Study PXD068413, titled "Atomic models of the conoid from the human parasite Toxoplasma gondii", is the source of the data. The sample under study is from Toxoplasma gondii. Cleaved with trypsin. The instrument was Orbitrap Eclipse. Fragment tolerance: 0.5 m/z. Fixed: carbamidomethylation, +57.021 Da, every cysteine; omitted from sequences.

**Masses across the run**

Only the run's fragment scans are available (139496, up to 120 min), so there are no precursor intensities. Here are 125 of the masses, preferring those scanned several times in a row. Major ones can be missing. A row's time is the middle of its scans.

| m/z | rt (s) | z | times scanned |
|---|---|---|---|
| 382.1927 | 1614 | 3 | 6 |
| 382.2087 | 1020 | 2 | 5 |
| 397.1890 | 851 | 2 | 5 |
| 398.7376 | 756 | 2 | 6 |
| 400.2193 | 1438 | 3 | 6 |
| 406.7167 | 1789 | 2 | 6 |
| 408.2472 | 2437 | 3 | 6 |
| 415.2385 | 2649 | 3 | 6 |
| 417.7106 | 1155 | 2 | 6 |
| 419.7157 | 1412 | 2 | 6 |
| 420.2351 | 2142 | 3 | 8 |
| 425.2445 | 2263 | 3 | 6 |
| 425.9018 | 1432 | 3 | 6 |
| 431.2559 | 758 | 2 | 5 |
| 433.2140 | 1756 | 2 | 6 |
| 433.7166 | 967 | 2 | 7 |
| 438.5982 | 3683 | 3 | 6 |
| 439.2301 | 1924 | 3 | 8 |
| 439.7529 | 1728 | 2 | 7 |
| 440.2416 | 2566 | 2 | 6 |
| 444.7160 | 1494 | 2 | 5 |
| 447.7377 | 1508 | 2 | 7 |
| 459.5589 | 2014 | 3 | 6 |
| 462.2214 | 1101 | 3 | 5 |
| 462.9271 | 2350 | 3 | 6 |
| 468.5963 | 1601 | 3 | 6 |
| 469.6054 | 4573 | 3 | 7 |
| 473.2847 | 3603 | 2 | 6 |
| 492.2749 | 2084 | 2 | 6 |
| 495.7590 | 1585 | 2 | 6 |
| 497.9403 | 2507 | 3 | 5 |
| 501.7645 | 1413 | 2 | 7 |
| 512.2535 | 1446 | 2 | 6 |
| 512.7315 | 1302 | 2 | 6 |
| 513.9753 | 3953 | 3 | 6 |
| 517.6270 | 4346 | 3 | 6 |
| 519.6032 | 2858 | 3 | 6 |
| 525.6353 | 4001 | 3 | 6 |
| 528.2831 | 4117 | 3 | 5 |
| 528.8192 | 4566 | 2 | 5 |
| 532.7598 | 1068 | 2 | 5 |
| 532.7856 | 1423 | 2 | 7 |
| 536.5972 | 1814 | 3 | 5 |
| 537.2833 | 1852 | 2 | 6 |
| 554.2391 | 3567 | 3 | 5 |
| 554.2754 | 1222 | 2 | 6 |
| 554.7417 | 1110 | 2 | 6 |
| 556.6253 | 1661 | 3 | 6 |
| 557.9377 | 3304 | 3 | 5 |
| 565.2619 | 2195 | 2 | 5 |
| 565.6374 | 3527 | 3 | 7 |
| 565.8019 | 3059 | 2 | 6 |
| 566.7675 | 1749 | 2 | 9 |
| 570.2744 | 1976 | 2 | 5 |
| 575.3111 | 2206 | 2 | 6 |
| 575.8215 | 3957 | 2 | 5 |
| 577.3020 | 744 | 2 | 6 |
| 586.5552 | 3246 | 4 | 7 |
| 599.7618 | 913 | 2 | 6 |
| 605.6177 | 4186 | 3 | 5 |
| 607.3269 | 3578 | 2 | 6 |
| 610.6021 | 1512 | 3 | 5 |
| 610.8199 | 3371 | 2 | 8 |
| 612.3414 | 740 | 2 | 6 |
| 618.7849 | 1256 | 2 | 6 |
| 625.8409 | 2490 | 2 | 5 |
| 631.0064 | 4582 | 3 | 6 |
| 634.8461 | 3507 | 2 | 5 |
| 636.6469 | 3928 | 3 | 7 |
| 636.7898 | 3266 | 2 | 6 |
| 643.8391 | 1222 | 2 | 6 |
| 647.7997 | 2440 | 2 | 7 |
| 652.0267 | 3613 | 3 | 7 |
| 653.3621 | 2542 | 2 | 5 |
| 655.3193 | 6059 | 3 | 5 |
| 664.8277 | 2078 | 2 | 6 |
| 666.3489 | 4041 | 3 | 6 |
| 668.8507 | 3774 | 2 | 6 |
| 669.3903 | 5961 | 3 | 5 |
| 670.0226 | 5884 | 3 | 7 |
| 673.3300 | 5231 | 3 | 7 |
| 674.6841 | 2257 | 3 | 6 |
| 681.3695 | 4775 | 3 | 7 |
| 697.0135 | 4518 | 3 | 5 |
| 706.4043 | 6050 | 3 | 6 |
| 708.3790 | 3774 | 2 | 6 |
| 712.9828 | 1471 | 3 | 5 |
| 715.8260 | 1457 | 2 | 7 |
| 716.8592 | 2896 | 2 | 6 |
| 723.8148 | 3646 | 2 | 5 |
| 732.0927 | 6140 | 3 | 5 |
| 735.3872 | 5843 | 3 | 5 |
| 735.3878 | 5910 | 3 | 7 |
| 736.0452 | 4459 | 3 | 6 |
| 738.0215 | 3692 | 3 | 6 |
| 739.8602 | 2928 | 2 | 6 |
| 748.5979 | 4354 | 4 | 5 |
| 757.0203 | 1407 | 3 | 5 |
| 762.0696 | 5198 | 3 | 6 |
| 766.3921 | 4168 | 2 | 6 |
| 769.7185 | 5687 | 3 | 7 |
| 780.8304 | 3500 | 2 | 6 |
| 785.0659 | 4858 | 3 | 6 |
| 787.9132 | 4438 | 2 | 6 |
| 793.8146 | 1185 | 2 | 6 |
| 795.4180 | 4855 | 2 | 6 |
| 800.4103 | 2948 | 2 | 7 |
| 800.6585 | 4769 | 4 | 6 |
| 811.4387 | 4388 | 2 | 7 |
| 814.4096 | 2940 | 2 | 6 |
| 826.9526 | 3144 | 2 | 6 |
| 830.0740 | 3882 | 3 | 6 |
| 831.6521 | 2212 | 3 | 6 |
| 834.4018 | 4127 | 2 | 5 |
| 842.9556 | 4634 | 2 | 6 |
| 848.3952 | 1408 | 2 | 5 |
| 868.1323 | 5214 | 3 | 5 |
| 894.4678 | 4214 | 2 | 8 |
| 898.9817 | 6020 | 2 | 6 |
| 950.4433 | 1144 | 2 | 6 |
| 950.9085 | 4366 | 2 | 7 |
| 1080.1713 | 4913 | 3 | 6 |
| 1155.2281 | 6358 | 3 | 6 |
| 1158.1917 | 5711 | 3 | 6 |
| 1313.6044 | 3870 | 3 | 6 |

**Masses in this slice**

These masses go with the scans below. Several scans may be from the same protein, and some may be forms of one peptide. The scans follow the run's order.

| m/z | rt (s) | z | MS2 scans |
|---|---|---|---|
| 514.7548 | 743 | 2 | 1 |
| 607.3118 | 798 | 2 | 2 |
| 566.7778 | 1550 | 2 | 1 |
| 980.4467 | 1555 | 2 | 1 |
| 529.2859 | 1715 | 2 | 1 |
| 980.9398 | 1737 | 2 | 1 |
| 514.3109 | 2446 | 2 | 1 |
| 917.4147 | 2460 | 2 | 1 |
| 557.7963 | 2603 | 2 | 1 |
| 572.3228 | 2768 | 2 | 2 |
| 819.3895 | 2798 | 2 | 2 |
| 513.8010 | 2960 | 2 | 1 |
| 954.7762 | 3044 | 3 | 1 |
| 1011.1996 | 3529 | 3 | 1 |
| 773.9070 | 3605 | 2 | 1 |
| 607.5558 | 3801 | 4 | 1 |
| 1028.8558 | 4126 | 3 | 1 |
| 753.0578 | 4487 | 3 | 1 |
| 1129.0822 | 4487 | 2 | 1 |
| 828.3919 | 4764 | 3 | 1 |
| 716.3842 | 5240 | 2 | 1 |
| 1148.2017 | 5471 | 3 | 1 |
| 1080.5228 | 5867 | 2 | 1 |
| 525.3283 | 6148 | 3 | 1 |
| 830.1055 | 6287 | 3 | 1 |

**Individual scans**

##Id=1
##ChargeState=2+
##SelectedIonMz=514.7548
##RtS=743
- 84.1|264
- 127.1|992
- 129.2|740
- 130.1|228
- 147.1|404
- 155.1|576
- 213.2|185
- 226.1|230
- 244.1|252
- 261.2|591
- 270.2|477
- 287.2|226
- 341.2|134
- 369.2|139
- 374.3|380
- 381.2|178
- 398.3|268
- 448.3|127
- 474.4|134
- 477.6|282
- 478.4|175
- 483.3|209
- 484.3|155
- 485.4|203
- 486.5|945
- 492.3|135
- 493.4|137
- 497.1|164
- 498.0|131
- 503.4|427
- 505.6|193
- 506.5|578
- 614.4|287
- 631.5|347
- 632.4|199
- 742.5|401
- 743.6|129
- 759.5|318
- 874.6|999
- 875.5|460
Suggested sequence: GPDQQELNK (high)
Protein: mRNA export protein (TGME49_272350, A0A125YTD6)
Annotation: 127.1 -> a2 | 129.2 -> y1-H2O | 147.1 -> y1 | 155.1 -> b2 | 244.1 -> y2-NH3 | 261.2 -> y2 | 270.2 -> b3 | 374.3 -> y3 | 381.2 -> b4-NH3 | 398.3 -> b4 | 485.4 -> y4-H2O | 486.5 -> y8++ | 503.4 -> y4 | 614.4 -> y5-NH3 | 631.5 -> y5 | 759.5 -> y6 | 874.6 -> y7 | 875.5 -> y7 isotope

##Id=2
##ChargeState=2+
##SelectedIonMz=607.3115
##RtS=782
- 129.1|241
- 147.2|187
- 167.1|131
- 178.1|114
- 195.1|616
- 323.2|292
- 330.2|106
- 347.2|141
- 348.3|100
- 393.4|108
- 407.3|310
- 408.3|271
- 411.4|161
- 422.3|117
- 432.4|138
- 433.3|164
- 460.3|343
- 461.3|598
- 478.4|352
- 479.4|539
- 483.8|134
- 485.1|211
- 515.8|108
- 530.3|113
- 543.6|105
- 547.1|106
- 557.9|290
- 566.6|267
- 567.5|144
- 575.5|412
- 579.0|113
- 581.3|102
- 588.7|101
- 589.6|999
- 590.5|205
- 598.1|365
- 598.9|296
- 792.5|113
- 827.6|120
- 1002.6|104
Suggested sequence: GHQVYVHM(ox)VK (high)
Protein: mRNA export protein (TGME49_272350, A0A125YTD6)
Annotation: 129.1 -> y1-H2O | 147.2 -> y1 | 167.1 -> a2 | 195.1 -> b2 | 323.2 -> b3 | 393.4 -> y3 | 411.4 -> b7++ | 422.3 -> b4 | 530.3 -> y4 | 579.0 -> y9++ | 598.1 -> precursor-H2O++ | 792.5 -> y6 | 1002.6 -> y8-NH3

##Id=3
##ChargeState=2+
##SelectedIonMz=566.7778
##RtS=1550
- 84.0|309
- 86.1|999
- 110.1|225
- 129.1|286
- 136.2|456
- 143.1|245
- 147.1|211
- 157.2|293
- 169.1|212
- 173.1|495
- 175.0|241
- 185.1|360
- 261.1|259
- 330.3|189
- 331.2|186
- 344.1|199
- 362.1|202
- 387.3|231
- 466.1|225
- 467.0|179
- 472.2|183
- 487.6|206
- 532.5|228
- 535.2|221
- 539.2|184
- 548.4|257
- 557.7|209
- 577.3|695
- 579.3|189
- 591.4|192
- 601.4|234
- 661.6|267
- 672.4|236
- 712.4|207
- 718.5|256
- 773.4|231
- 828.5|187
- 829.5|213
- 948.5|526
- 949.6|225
Suggested sequence: LASAEEELDR (fairly high)
Protein: Centrosome-associated protein CEP250 (CEP250, S8GH32)
Annotation: 157.2 -> a2 or y1-H2O | 175.0 -> y1 | 185.1 -> b2 | 472.2 -> b5 | 532.5 -> y4 | 557.7 -> precursor-H2O++ | 601.4 -> b6 | 661.6 -> y5 | 712.4 -> b7-H2O | 773.4 -> y6-NH3 | 948.5 -> y8 | 949.6 -> y8 isotope

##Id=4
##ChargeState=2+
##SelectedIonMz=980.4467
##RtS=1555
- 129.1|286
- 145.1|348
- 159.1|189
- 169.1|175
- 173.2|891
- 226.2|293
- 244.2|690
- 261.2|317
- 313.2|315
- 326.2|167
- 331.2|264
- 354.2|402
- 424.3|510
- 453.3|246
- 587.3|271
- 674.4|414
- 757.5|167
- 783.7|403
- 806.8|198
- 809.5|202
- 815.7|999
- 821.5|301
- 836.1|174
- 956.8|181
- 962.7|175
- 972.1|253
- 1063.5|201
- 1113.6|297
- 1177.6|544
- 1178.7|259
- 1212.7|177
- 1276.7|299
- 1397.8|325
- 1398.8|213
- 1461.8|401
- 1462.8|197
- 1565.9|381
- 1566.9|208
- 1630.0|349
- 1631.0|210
Suggested sequence: TAASPAGGAVNNQM(ox)SYYNK (high)
Protein: mRNA export protein (TGME49_272350, A0A125YTD6)
Annotation: 129.1 -> y1-H2O | 145.1 -> a2 | 173.2 -> b2 | 226.2 -> b3-H2O | 244.2 -> b3 | 261.2 -> y2 | 313.2 -> b4-H2O | 331.2 -> b4 | 424.3 -> y3 | 587.3 -> y4 | 674.4 -> y5 | 783.7 -> b10 | 815.7 -> y15++ | 821.5 -> y6 | 1063.5 -> y8 | 1177.6 -> y9 | 1178.7 -> y9 isotope | 1276.7 -> y10 | 1461.8 -> y13 | 1462.8 -> y13 isotope | 1630.0 -> y15 | 1631.0 -> y15 isotope

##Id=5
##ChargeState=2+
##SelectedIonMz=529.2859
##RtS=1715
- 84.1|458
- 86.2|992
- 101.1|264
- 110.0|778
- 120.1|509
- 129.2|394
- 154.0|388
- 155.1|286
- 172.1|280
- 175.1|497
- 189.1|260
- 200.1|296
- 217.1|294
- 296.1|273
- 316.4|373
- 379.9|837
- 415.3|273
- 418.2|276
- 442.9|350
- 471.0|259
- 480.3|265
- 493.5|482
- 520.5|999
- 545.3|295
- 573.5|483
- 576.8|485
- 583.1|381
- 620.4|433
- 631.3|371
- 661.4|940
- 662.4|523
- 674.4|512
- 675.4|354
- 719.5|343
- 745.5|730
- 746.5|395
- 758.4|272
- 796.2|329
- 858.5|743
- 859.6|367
Suggested sequence: QALAEELQR (high)
Protein: Centrosome-associated protein CEP250 (CEP250, S8GH32)
Annotation: 86.2 -> Imm-L/I | 101.1 -> a1 | 172.1 -> a2 | 175.1 -> y1 | 200.1 -> b2 | 296.1 -> b3-NH3 | 520.5 -> precursor-H2O++ | 545.3 -> y4 | 674.4 -> y5 | 745.5 -> y6 | 746.5 -> y6 isotope | 858.5 -> y7 | 859.6 -> y7 isotope

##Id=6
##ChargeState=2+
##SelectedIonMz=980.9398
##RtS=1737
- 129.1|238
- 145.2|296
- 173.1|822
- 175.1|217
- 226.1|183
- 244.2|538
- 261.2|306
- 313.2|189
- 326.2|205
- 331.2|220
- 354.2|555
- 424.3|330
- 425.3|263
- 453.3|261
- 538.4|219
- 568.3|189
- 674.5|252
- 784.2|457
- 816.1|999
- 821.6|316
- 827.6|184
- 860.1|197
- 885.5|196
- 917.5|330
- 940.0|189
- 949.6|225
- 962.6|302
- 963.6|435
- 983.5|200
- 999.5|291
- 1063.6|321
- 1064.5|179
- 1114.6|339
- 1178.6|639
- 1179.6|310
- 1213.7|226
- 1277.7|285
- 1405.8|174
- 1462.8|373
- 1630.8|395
Against scan 4, this peptide measures about 0.99 Da heavier. Shared peaks include scan 4's b2, b3, b4, y2, y3, y5, y6 and y15++.
Suggested sequence: TAASPAGGAVNN(deam)QM(ox)SYYNK (low); TAASPAGGAVN(deam)NQM(ox)SYYNK (low); TAASPAGGAVNNQ(deam)M(ox)SYYNK (very low)
Same sequence; the site is what is uncertain.
Protein: mRNA export protein (TGME49_272350, A0A125YTD6)
Annotation under the best match: 129.1 -> y1-H2O | 145.2 -> a2 | 173.1 -> b2 | 226.1 -> b3-H2O | 244.2 -> b3 | 261.2 -> y2 | 313.2 -> b4-H2O | 331.2 -> b4 | 424.3 -> y3 | 538.4 -> b7-H2O | 674.5 -> y5 | 816.1 -> y15++ | 821.6 -> y6 | 949.6 -> y7 | 1064.5 -> y8 | 1178.6 -> y9 | 1179.6 -> y9 isotope | 1277.7 -> y10 | 1405.8 -> y12 | 1462.8 -> y13 | 1630.8 -> y15

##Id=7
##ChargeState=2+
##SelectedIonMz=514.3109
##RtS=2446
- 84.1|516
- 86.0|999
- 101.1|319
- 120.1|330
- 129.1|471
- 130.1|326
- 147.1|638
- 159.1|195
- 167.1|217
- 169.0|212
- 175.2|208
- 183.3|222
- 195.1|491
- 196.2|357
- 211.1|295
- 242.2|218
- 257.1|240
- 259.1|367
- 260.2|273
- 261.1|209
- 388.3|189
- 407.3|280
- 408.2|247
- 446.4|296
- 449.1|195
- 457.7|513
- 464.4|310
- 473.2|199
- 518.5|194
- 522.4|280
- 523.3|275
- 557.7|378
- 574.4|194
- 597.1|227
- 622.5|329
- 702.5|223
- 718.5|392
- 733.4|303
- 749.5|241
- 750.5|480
Suggested sequence: LPVSLAATAGK (medium)
Protein: ubiquitinyl hydrolase 1 (TGME49_221610, S8F7Z1), if the peptide is right
Annotation: 129.1 -> y1-H2O | 147.1 -> y1 | 183.3 -> a2 | 211.1 -> b2 | 257.1 -> y3-H2O | 457.7 -> y10++ | 518.5 -> y6 | 718.5 -> y8

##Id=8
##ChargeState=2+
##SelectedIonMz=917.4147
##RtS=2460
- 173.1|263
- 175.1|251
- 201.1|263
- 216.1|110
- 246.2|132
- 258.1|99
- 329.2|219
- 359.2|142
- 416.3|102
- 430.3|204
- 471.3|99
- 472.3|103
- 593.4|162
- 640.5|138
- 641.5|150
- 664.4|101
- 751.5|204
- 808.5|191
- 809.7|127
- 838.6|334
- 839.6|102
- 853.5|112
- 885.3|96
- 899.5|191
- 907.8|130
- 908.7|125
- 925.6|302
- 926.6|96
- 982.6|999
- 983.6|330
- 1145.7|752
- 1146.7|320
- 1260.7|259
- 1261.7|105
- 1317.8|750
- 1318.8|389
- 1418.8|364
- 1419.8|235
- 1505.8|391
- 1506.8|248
Suggested sequence: AEQSTGDYGSSSAYALAR (high)
Protein: Centrosome-associated protein CEP250 (CEP250, S8GH32)
Annotation: 173.1 -> a2 | 175.1 -> y1 | 201.1 -> b2 | 246.2 -> y2 | 329.2 -> b3 | 359.2 -> y3 | 416.3 -> b4 | 430.3 -> y4 | 593.4 -> y5 | 664.4 -> y6 | 751.5 -> y7 | 808.5 -> y16-H2O++ | 838.6 -> y8 | 839.6 -> y8 isotope | 925.6 -> y9 | 926.6 -> y9 isotope | 982.6 -> y10 | 983.6 -> y10 isotope | 1145.7 -> y11 | 1146.7 -> y11 isotope | 1260.7 -> y12 | 1261.7 -> y12 isotope | 1317.8 -> y13 | 1318.8 -> y13 isotope | 1418.8 -> y14 | 1419.8 -> y14 isotope | 1505.8 -> y15 | 1506.8 -> y15 isotope

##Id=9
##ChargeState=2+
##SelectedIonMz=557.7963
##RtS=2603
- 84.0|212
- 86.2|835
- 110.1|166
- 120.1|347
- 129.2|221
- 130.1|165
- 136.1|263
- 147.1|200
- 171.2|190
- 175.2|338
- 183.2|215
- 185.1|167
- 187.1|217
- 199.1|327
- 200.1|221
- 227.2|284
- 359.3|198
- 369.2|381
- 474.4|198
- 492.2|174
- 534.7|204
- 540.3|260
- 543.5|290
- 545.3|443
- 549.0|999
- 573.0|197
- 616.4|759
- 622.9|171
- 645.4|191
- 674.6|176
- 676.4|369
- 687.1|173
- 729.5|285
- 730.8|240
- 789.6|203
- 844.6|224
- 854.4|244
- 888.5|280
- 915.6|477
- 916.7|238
Suggested sequence: QAADLAADLAR (high)
Protein: Centrosome-associated protein CEP250 (CEP250, S8GH32)
Annotation: 86.2 -> Imm-L/I | 175.2 -> y1 | 183.2 -> b2-NH3 | 359.3 -> y3 | 369.2 -> b4-NH3 | 474.4 -> y4 | 545.3 -> y5 | 549.0 -> precursor-H2O++ | 616.4 -> y6 | 729.5 -> y7 | 844.6 -> y8 | 915.6 -> y9 | 916.7 -> y9 isotope

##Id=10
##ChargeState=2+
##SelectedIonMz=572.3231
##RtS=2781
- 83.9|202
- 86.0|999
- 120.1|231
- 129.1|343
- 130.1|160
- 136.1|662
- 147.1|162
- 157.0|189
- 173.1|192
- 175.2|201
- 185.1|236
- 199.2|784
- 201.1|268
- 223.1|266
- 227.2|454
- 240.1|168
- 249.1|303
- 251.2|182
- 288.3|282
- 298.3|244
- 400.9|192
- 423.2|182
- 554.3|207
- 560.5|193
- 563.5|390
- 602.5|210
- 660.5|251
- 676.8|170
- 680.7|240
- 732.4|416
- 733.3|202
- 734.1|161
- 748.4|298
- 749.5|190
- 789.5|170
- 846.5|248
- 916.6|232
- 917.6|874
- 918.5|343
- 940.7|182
Suggested sequence: LLAGETVGDIR (fairly high)
Protein: a variant or close relative of Centrosome-associated protein CEP250 (CEP250, S8GH32)
Annotation: 175.2 -> y1 | 199.2 -> a2 | 227.2 -> b2 | 288.3 -> y2 | 298.3 -> b3 | 563.5 -> precursor-H2O++ | 660.5 -> y6 | 789.5 -> y7 | 846.5 -> y8 | 917.6 -> y9 | 918.5 -> y9 isotope

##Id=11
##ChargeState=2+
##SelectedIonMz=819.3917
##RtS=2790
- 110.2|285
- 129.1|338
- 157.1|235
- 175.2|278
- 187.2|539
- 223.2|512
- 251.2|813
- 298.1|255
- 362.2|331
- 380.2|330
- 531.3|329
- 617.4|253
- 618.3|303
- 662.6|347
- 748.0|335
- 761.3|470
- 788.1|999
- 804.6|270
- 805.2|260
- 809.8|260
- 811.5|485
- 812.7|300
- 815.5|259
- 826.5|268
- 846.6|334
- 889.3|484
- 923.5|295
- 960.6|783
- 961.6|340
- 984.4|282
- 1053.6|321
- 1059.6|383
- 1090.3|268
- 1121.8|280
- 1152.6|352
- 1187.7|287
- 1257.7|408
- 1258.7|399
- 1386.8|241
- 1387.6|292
Suggested sequence: SYEAQVAQLQEESR (high)
Protein: Centrosome-associated protein CEP250 (CEP250, S8GH32)
Annotation: 157.1 -> y1-H2O | 175.2 -> y1 | 223.2 -> a2 | 251.2 -> b2 | 362.2 -> b3-H2O | 380.2 -> b3 | 761.3 -> y6 | 889.3 -> y7 | 960.6 -> y8 | 961.6 -> y8 isotope | 1059.6 -> y9 | 1187.7 -> y10 | 1387.6 -> y12

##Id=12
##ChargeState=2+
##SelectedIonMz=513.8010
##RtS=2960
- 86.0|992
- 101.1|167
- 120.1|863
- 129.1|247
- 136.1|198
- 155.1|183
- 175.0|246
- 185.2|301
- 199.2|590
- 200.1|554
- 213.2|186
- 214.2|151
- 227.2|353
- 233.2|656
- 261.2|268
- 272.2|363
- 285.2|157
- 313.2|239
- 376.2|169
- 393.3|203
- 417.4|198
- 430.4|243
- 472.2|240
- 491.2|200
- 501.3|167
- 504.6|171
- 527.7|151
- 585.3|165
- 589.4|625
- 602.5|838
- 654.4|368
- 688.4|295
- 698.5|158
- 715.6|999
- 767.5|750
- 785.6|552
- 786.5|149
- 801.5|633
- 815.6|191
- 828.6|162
Suggested sequence: QLSLLAEPR (high)
Protein: Centrosome-associated protein CEP250 (CEP250, S8GH32)
Annotation: 86.0 -> Imm-L/I | 101.1 -> a1 | 175.0 -> y1 | 272.2 -> y2 | 393.3 -> y7++ | 472.2 -> y4 | 504.6 -> precursor-H2O++ | 585.3 -> y5 | 698.5 -> y6 | 785.6 -> y7 | 786.5 -> y7 isotope

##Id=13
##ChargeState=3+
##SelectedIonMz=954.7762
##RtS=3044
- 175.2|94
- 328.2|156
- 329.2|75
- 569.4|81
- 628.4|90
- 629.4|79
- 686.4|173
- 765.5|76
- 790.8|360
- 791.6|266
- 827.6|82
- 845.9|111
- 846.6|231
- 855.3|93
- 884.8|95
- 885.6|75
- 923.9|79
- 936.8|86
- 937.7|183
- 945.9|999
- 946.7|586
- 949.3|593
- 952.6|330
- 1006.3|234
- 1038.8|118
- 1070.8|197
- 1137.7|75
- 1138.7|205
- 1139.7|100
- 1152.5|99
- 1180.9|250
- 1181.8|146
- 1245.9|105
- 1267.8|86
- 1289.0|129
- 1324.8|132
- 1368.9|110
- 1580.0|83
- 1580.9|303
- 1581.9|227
Suggested sequence: QSASEGYEGGEGGRGEGSEPAALPTLEAR (fairly high)
Protein: Centrosome-associated protein CEP250 (CEP250, S8GH32)
Annotation: 175.2 -> y1 | 686.4 -> y6 | 827.6 -> y16++ | 884.8 -> y18++ | 952.6 -> b20-H2O++ | 1006.3 -> y21++ | 1038.8 -> y10 | 1070.8 -> y22++ | 1137.7 -> b24++ | 1152.5 -> b12 | 1180.9 -> y24++ | 1289.0 -> y26++

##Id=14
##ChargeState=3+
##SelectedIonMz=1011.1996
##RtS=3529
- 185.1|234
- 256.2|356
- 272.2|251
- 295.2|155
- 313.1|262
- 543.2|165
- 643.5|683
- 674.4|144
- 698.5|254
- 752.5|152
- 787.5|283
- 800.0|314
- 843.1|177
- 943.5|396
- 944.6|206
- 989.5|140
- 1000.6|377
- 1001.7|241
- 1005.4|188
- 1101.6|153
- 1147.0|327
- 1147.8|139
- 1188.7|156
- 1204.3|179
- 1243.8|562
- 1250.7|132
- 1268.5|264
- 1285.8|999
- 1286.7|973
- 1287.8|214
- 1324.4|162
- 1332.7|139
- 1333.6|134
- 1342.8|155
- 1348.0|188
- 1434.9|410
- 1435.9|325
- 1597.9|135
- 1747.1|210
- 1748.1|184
Suggested sequence: IAALQQDIRPAVASPSQPSTGPSSETAVPR (fairly high)
Protein: a variant or close relative of Centrosome-associated protein CEP250 (CEP250, S8GH32)
Annotation: 185.1 -> b2 | 256.2 -> b3 | 272.2 -> y2 | 543.2 -> y5 | 643.5 -> y13++ | 674.4 -> b13++ | 843.1 -> y17++ | 943.5 -> y9 | 944.6 -> y9 isotope | 1000.6 -> y10 | 1001.7 -> y10 isotope | 1005.4 -> precursor-H2O+++ | 1101.6 -> y11 | 1147.0 -> y23++ | 1188.7 -> y12 | 1204.3 -> y24++ | 1268.5 -> y25++ or y13-NH3 | 1285.8 -> y13 | 1286.7 -> y13 isotope | 1348.0 -> b13 | 1434.9 -> b14 | 1435.9 -> b14 isotope | 1597.9 -> y16 | 1747.1 -> b17 | 1748.1 -> b17 isotope

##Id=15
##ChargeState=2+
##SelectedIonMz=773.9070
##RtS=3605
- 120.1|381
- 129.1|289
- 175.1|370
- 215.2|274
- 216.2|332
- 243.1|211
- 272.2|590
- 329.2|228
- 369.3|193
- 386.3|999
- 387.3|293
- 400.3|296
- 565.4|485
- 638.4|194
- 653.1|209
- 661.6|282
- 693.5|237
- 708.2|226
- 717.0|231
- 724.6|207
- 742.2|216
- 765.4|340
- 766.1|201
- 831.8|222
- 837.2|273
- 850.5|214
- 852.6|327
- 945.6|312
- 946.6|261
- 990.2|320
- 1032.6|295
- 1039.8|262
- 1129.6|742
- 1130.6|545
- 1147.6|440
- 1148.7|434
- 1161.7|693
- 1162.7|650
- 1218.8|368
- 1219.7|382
Suggested sequence: NTLASTQEELATLR (fairly high)
Protein: Centrosome-associated protein CEP250 (CEP250, S8GH32)
Annotation: 175.1 -> y1 | 216.2 -> b2 | 329.2 -> b3 | 400.3 -> b4 | 717.0 -> y13++ | 765.4 -> precursor-H2O++ | 1147.6 -> y10 | 1218.8 -> y11

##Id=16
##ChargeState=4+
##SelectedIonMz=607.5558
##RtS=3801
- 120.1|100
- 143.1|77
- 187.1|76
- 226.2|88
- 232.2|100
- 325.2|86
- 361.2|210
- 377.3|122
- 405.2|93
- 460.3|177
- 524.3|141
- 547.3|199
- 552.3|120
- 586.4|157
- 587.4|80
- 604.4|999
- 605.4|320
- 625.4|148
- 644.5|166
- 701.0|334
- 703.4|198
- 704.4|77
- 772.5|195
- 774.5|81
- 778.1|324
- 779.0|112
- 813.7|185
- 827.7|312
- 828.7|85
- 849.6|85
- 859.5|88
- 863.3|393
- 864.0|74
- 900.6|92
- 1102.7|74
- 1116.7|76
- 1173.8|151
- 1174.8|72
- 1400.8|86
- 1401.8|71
Suggested sequence: SM(ox)GLFPDKEHELPGVAVGSVEGR (high)
Protein: mRNA export protein (TGME49_272350, A0A125YTD6)
Annotation: 120.1 -> Imm-F | 232.2 -> y2 | 325.2 -> b6++ | 361.2 -> y3 | 377.3 -> a4 | 405.2 -> b4 | 460.3 -> y4 | 524.3 -> a5 | 547.3 -> y5 | 552.3 -> b5 | 586.4 -> y6-H2O | 587.4 -> y6-H2O isotope | 604.4 -> y6 | 605.4 -> y6 isotope | 644.5 -> b11++ | 701.0 -> b12++ | 703.4 -> y7 | 774.5 -> y8 | 778.1 -> b14++ | 827.7 -> b15++ | 863.3 -> b16++ | 1400.8 -> b12 | 1401.8 -> b12 isotope

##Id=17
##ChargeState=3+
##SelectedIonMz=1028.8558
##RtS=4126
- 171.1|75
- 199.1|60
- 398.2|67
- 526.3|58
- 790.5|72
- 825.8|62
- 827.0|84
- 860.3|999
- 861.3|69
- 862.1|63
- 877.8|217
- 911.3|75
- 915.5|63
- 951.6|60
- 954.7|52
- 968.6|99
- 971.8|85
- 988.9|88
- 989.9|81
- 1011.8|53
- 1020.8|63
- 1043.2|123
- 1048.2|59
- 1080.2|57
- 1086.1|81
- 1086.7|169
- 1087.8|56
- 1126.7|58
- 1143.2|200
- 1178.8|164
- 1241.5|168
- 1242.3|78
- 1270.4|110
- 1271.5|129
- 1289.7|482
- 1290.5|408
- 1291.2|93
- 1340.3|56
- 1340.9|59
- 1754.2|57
Suggested sequence: ASSCTPPVLSSGSVPQSAQ(deam)QRPAASLVSWK (very low); ASSCTPPVLSSGSVPQ(deam)SAQQRPAASLVSWK (very low); ASSCTPPVLSSGSVPQSAQQ(deam)RPAASLVSWK (very low)
Same sequence; the site is what is uncertain.
Protein: Centrosome-associated protein CEP250 (CEP250, S8GH32)
Annotation under the best match: 790.5 -> y7 | 860.3 -> y25+++ | 877.8 -> y16++ | 1043.2 -> y20++ | 1086.7 -> y21++ | 1143.2 -> y22++ | 1241.5 -> y24++ | 1289.7 -> y25++ | 1340.3 -> y26++

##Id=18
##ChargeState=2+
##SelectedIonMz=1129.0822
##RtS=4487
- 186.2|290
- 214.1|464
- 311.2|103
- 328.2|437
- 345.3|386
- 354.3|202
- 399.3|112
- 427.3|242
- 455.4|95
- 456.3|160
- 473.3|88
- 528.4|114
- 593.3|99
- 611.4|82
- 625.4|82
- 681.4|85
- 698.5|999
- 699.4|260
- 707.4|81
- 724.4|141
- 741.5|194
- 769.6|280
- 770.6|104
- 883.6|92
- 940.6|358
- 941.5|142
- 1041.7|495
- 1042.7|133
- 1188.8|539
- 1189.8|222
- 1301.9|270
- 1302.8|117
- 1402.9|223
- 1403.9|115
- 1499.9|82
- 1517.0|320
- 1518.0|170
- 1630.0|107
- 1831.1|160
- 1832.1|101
Suggested sequence: NVNVSNLNTLFTGNAPQQPTK (high)
Protein: mRNA export protein (TGME49_272350, A0A125YTD6)
Annotation: 186.2 -> a2 | 214.1 -> b2 | 311.2 -> b3-NH3 | 328.2 -> b3 | 345.3 -> y3 | 399.3 -> a4 | 427.3 -> b4 | 455.4 -> y4-H2O | 456.3 -> y4-NH3 | 473.3 -> y4 | 611.4 -> b6-NH3 | 681.4 -> y6-NH3 | 698.5 -> y6 | 699.4 -> y6 isotope | 724.4 -> b7-NH3 | 741.5 -> b7 | 769.6 -> y7 | 770.6 -> y7 isotope | 883.6 -> y8 | 940.6 -> y9 | 941.5 -> y9 isotope | 1041.7 -> y10 | 1042.7 -> y10 isotope | 1188.8 -> y11 | 1189.8 -> y11 isotope | 1301.9 -> y12 | 1302.8 -> y12 isotope | 1402.9 -> y13 | 1403.9 -> y13 isotope | 1499.9 -> y14-NH3 | 1517.0 -> y14 | 1518.0 -> y14 isotope | 1630.0 -> y15 | 1831.1 -> y17 | 1832.1 -> y17 isotope

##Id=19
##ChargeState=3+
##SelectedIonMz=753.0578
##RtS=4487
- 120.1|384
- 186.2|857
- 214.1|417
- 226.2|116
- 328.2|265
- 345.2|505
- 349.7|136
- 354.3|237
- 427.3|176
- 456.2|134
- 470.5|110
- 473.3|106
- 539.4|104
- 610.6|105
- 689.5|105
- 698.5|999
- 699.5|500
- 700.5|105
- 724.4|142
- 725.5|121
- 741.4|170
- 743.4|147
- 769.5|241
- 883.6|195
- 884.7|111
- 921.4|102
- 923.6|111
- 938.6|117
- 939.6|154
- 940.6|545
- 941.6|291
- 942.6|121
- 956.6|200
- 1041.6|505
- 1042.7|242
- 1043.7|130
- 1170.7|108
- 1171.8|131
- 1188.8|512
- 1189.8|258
Same neutral mass as scan 18, in a different charge state and at about the same time. Shared peaks include that scan's y3, y4, y6, y7, y8, y9, y10 and y11.
Suggested sequence: NVNVSNLNTLFTGNAPQQPTK (high)
Protein: mRNA export protein (TGME49_272350, A0A125YTD6)
Annotation: 120.1 -> Imm-F | 186.2 -> a2 | 214.1 -> b2 | 328.2 -> b3 | 345.2 -> y3 | 427.3 -> b4 | 473.3 -> y4 | 698.5 -> y6 | 699.5 -> y6 isotope | 724.4 -> b7-NH3 | 741.4 -> b7 | 769.5 -> y7 | 883.6 -> y8 | 884.7 -> y8 isotope | 923.6 -> y9-NH3 | 938.6 -> b9-H2O | 939.6 -> b9-NH3 | 940.6 -> y9 | 941.6 -> y9 isotope | 956.6 -> b9 or y18-H2O++ | 1041.6 -> y10 | 1042.7 -> y10 isotope | 1188.8 -> y11 | 1189.8 -> y11 isotope

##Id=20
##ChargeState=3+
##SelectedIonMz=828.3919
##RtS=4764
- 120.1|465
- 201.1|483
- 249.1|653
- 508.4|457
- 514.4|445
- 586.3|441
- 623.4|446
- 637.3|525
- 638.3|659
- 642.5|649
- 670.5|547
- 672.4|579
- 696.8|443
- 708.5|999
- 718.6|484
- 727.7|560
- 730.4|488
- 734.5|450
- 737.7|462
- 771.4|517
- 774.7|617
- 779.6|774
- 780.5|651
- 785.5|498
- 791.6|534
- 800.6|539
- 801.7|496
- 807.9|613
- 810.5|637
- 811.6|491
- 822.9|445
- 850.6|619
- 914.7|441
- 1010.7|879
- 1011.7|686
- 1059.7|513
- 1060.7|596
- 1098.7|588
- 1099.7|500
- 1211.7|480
Suggested sequence: AELETQLQDLSENCAAAEVAYR picked at isotope +2 (high)
Protein: Centrosome-associated protein CEP250 (CEP250, S8GH32)
Annotation: 201.1 -> b2 | 508.4 -> y4 | 637.3 -> y5 | 672.4 -> b6 | 708.5 -> y6 | 727.7 -> y13++ | 779.6 -> y7 | 785.5 -> b7 | 850.6 -> y8 | 1010.7 -> y9 | 1011.7 -> y9 isotope

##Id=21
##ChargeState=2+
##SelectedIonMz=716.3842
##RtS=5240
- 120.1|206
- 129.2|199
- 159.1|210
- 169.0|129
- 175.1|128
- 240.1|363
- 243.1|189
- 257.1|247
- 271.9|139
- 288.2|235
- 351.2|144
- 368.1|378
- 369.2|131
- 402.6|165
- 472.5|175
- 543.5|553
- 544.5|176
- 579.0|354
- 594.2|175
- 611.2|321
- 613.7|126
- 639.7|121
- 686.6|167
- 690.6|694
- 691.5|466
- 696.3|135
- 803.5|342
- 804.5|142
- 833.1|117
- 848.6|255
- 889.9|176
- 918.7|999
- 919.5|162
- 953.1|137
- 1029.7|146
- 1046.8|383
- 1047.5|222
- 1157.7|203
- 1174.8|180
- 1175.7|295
Suggested sequence: EQQQDLFAALLR (high)
Protein: Centrosome-associated protein CEP250 (CEP250, S8GH32)
Annotation: 120.1 -> Imm-F | 240.1 -> b2-H2O | 288.2 -> y2 | 402.6 -> y7++ | 472.5 -> y4 | 543.5 -> y5 | 544.5 -> y5 isotope | 579.0 -> y10-H2O++ | 690.6 -> y6 | 803.5 -> y7 | 804.5 -> y7 isotope | 918.7 -> y8 | 919.5 -> y8 isotope | 1029.7 -> y9-NH3 | 1046.8 -> y9 | 1157.7 -> y10-NH3 | 1174.8 -> y10

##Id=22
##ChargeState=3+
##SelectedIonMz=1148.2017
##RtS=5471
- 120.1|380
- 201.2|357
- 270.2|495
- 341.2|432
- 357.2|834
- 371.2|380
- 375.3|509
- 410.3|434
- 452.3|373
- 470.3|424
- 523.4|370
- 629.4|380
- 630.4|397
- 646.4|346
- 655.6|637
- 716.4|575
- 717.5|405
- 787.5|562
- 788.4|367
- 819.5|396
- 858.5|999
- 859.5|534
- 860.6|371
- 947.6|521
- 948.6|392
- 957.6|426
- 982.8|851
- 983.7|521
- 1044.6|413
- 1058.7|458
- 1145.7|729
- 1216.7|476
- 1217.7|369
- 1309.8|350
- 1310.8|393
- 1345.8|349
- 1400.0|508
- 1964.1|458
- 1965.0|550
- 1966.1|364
Suggested sequence: SSLSLASGPADFAAGFPAFSSEEASTVAASEEHSK (fairly high)
Protein: Centrosome-associated protein CEP250 (CEP250, S8GH32)
Annotation: 120.1 -> Imm-F | 371.2 -> y3 | 375.3 -> b4 | 629.4 -> y5 | 646.4 -> b7 | 655.6 -> y19+++ | 716.4 -> y6 | 787.5 -> y7 | 788.4 -> y7 isotope | 858.5 -> y8 | 859.5 -> y8 isotope | 957.6 -> y9 | 982.8 -> y19++ | 1058.7 -> y10 | 1145.7 -> y11 | 1216.7 -> y12 | 1217.7 -> y12 isotope | 1345.8 -> y13 | 1964.1 -> y19 | 1965.0 -> y19 isotope

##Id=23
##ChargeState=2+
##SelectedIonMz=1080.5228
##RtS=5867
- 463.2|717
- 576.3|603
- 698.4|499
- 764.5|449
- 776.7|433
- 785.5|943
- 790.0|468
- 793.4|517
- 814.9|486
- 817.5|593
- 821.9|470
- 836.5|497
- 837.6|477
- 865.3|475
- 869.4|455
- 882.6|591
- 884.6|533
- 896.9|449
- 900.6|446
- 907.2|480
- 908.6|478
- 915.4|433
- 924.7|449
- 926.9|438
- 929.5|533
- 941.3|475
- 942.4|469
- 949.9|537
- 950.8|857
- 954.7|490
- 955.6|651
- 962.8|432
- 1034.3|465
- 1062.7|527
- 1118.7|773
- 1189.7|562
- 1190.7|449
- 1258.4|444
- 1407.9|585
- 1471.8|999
Suggested sequence: FNPTGNNLLAYAVSYDWSK (fairly high)
Protein: mRNA export protein (TGME49_272350, A0A125YTD6)
Annotation: 698.4 -> y5 | 785.5 -> y6 | 884.6 -> y7 | 955.6 -> y8 | 1118.7 -> y9 | 1189.7 -> y10 | 1190.7 -> y10 isotope

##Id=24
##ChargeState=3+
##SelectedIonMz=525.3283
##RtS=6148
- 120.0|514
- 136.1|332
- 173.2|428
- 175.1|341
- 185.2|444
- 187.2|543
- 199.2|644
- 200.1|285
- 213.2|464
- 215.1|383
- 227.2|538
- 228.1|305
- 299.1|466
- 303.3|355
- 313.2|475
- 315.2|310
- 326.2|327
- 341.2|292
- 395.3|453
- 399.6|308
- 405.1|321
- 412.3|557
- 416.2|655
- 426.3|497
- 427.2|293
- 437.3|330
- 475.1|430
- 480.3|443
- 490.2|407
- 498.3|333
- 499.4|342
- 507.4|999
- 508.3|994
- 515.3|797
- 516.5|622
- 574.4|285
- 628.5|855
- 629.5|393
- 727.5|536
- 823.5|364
Suggested sequence: IESPPPILVIVLQR (high)
Protein: ubiquitinyl hydrolase 1 (TGME49_221610, S8F7Z1)
Annotation: 175.1 -> y1 | 215.1 -> a2 | 303.3 -> y2 | 416.2 -> y3 | 515.3 -> y4 | 574.4 -> y10++ | 628.5 -> y5 | 629.5 -> y5 isotope | 727.5 -> y6

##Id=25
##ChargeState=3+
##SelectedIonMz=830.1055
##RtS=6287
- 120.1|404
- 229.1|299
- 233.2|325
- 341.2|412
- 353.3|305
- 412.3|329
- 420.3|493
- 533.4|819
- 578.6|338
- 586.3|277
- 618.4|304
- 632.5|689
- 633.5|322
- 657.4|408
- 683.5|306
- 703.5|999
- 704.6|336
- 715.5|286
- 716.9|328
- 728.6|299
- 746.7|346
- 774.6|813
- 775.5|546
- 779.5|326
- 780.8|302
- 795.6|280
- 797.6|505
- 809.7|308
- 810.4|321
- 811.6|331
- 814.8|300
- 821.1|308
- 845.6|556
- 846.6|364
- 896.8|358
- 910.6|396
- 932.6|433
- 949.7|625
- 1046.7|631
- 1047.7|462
Suggested sequence: GVAGTSLAASILDASQNSAAAVLSASR (fairly high)
Protein: Centrosome-associated protein CEP250 (CEP250, S8GH32)
Annotation: 420.3 -> y4 | 533.4 -> y5 | 586.3 -> b7 | 632.5 -> y6 | 633.5 -> y6 isotope | 657.4 -> b8 | 703.5 -> y7 | 704.6 -> y7 isotope | 715.5 -> y15-H2O++ | 728.6 -> b9 | 774.6 -> y8 | 780.8 -> y16++ | 845.6 -> y9 | 846.6 -> y9 isotope | 910.6 -> b11-H2O | 932.6 -> y10 | 1046.7 -> y11 | 1047.7 -> y11 isotope

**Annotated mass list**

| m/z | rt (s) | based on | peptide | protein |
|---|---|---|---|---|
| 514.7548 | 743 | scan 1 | GPDQQELNK | mRNA export protein (A0A125YTD6) |
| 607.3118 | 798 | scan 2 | GHQVYVHM(ox)VK | mRNA export protein (A0A125YTD6) |
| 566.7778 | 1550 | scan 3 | LASAEEELDR | CEP250 |
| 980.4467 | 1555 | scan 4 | TAASPAGGAVNNQM(ox)SYYNK | mRNA export protein (A0A125YTD6) |
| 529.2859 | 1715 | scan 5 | QALAEELQR | CEP250 |
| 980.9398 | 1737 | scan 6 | TAASPAGGAVNN(deam)QM(ox)SYYNK (site uncertain) | mRNA export protein (A0A125YTD6) |
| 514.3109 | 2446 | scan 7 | LPVSLAATAGK (uncertain) | ubiquitinyl hydrolase 1 (S8F7Z1), if the peptide is right |
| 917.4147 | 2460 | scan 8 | AEQSTGDYGSSSAYALAR | CEP250 |
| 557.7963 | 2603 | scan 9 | QAADLAADLAR | CEP250 |
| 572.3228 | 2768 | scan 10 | LLAGETVGDIR | a variant or close relative of CEP250 |
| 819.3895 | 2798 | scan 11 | SYEAQVAQLQEESR | CEP250 |
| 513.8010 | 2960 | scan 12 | QLSLLAEPR | CEP250 |
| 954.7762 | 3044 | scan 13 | QSASEGYEGGEGGRGEGSEPAALPTLEAR | CEP250 |
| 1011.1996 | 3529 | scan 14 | IAALQQDIRPAVASPSQPSTGPSSETAVPR | a variant or close relative of CEP250 |
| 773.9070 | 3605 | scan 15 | NTLASTQEELATLR | CEP250 |
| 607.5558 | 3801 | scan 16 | SM(ox)GLFPDKEHELPGVAVGSVEGR | mRNA export protein (A0A125YTD6) |
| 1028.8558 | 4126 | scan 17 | ASSCTPPVLSSGSVPQSAQ(deam)QRPAASLVSWK (site uncertain) | CEP250 |
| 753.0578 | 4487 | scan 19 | NVNVSNLNTLFTGNAPQQPTK | mRNA export protein (A0A125YTD6) |
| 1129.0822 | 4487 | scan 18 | NVNVSNLNTLFTGNAPQQPTK | mRNA export protein (A0A125YTD6) |
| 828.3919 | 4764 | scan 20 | AELETQLQDLSENCAAAEVAYR picked at isotope +2 | CEP250 |
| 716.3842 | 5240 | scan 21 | EQQQDLFAALLR | CEP250 |
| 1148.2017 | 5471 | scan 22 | SSLSLASGPADFAAGFPAFSSEEASTVAASEEHSK | CEP250 |
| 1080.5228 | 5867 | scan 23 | FNPTGNNLLAYAVSYDWSK | mRNA export protein (A0A125YTD6) |
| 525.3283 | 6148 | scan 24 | IESPPPILVIVLQR | ubiquitinyl hydrolase 1 (S8F7Z1) |
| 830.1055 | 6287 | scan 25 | GVAGTSLAASILDASQNSAAAVLSASR | CEP250 |

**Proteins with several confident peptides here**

- Scans 1, 2, 4, 6, 16, 18, 19 and 23: 6 peptides of mRNA export protein (TGME49_272350, A0A125YTD6). These scans cover residues 8-26, 190-210, 222-244 and 324-361 of its 375 residues.
- Scans 3, 5, 8, 9, 10, 11, 12, 13, 14, 15, 17, 20, 21, 22 and 25: 15 peptides of Centrosome-associated protein CEP250 (CEP250, S8GH32) or of its close relatives.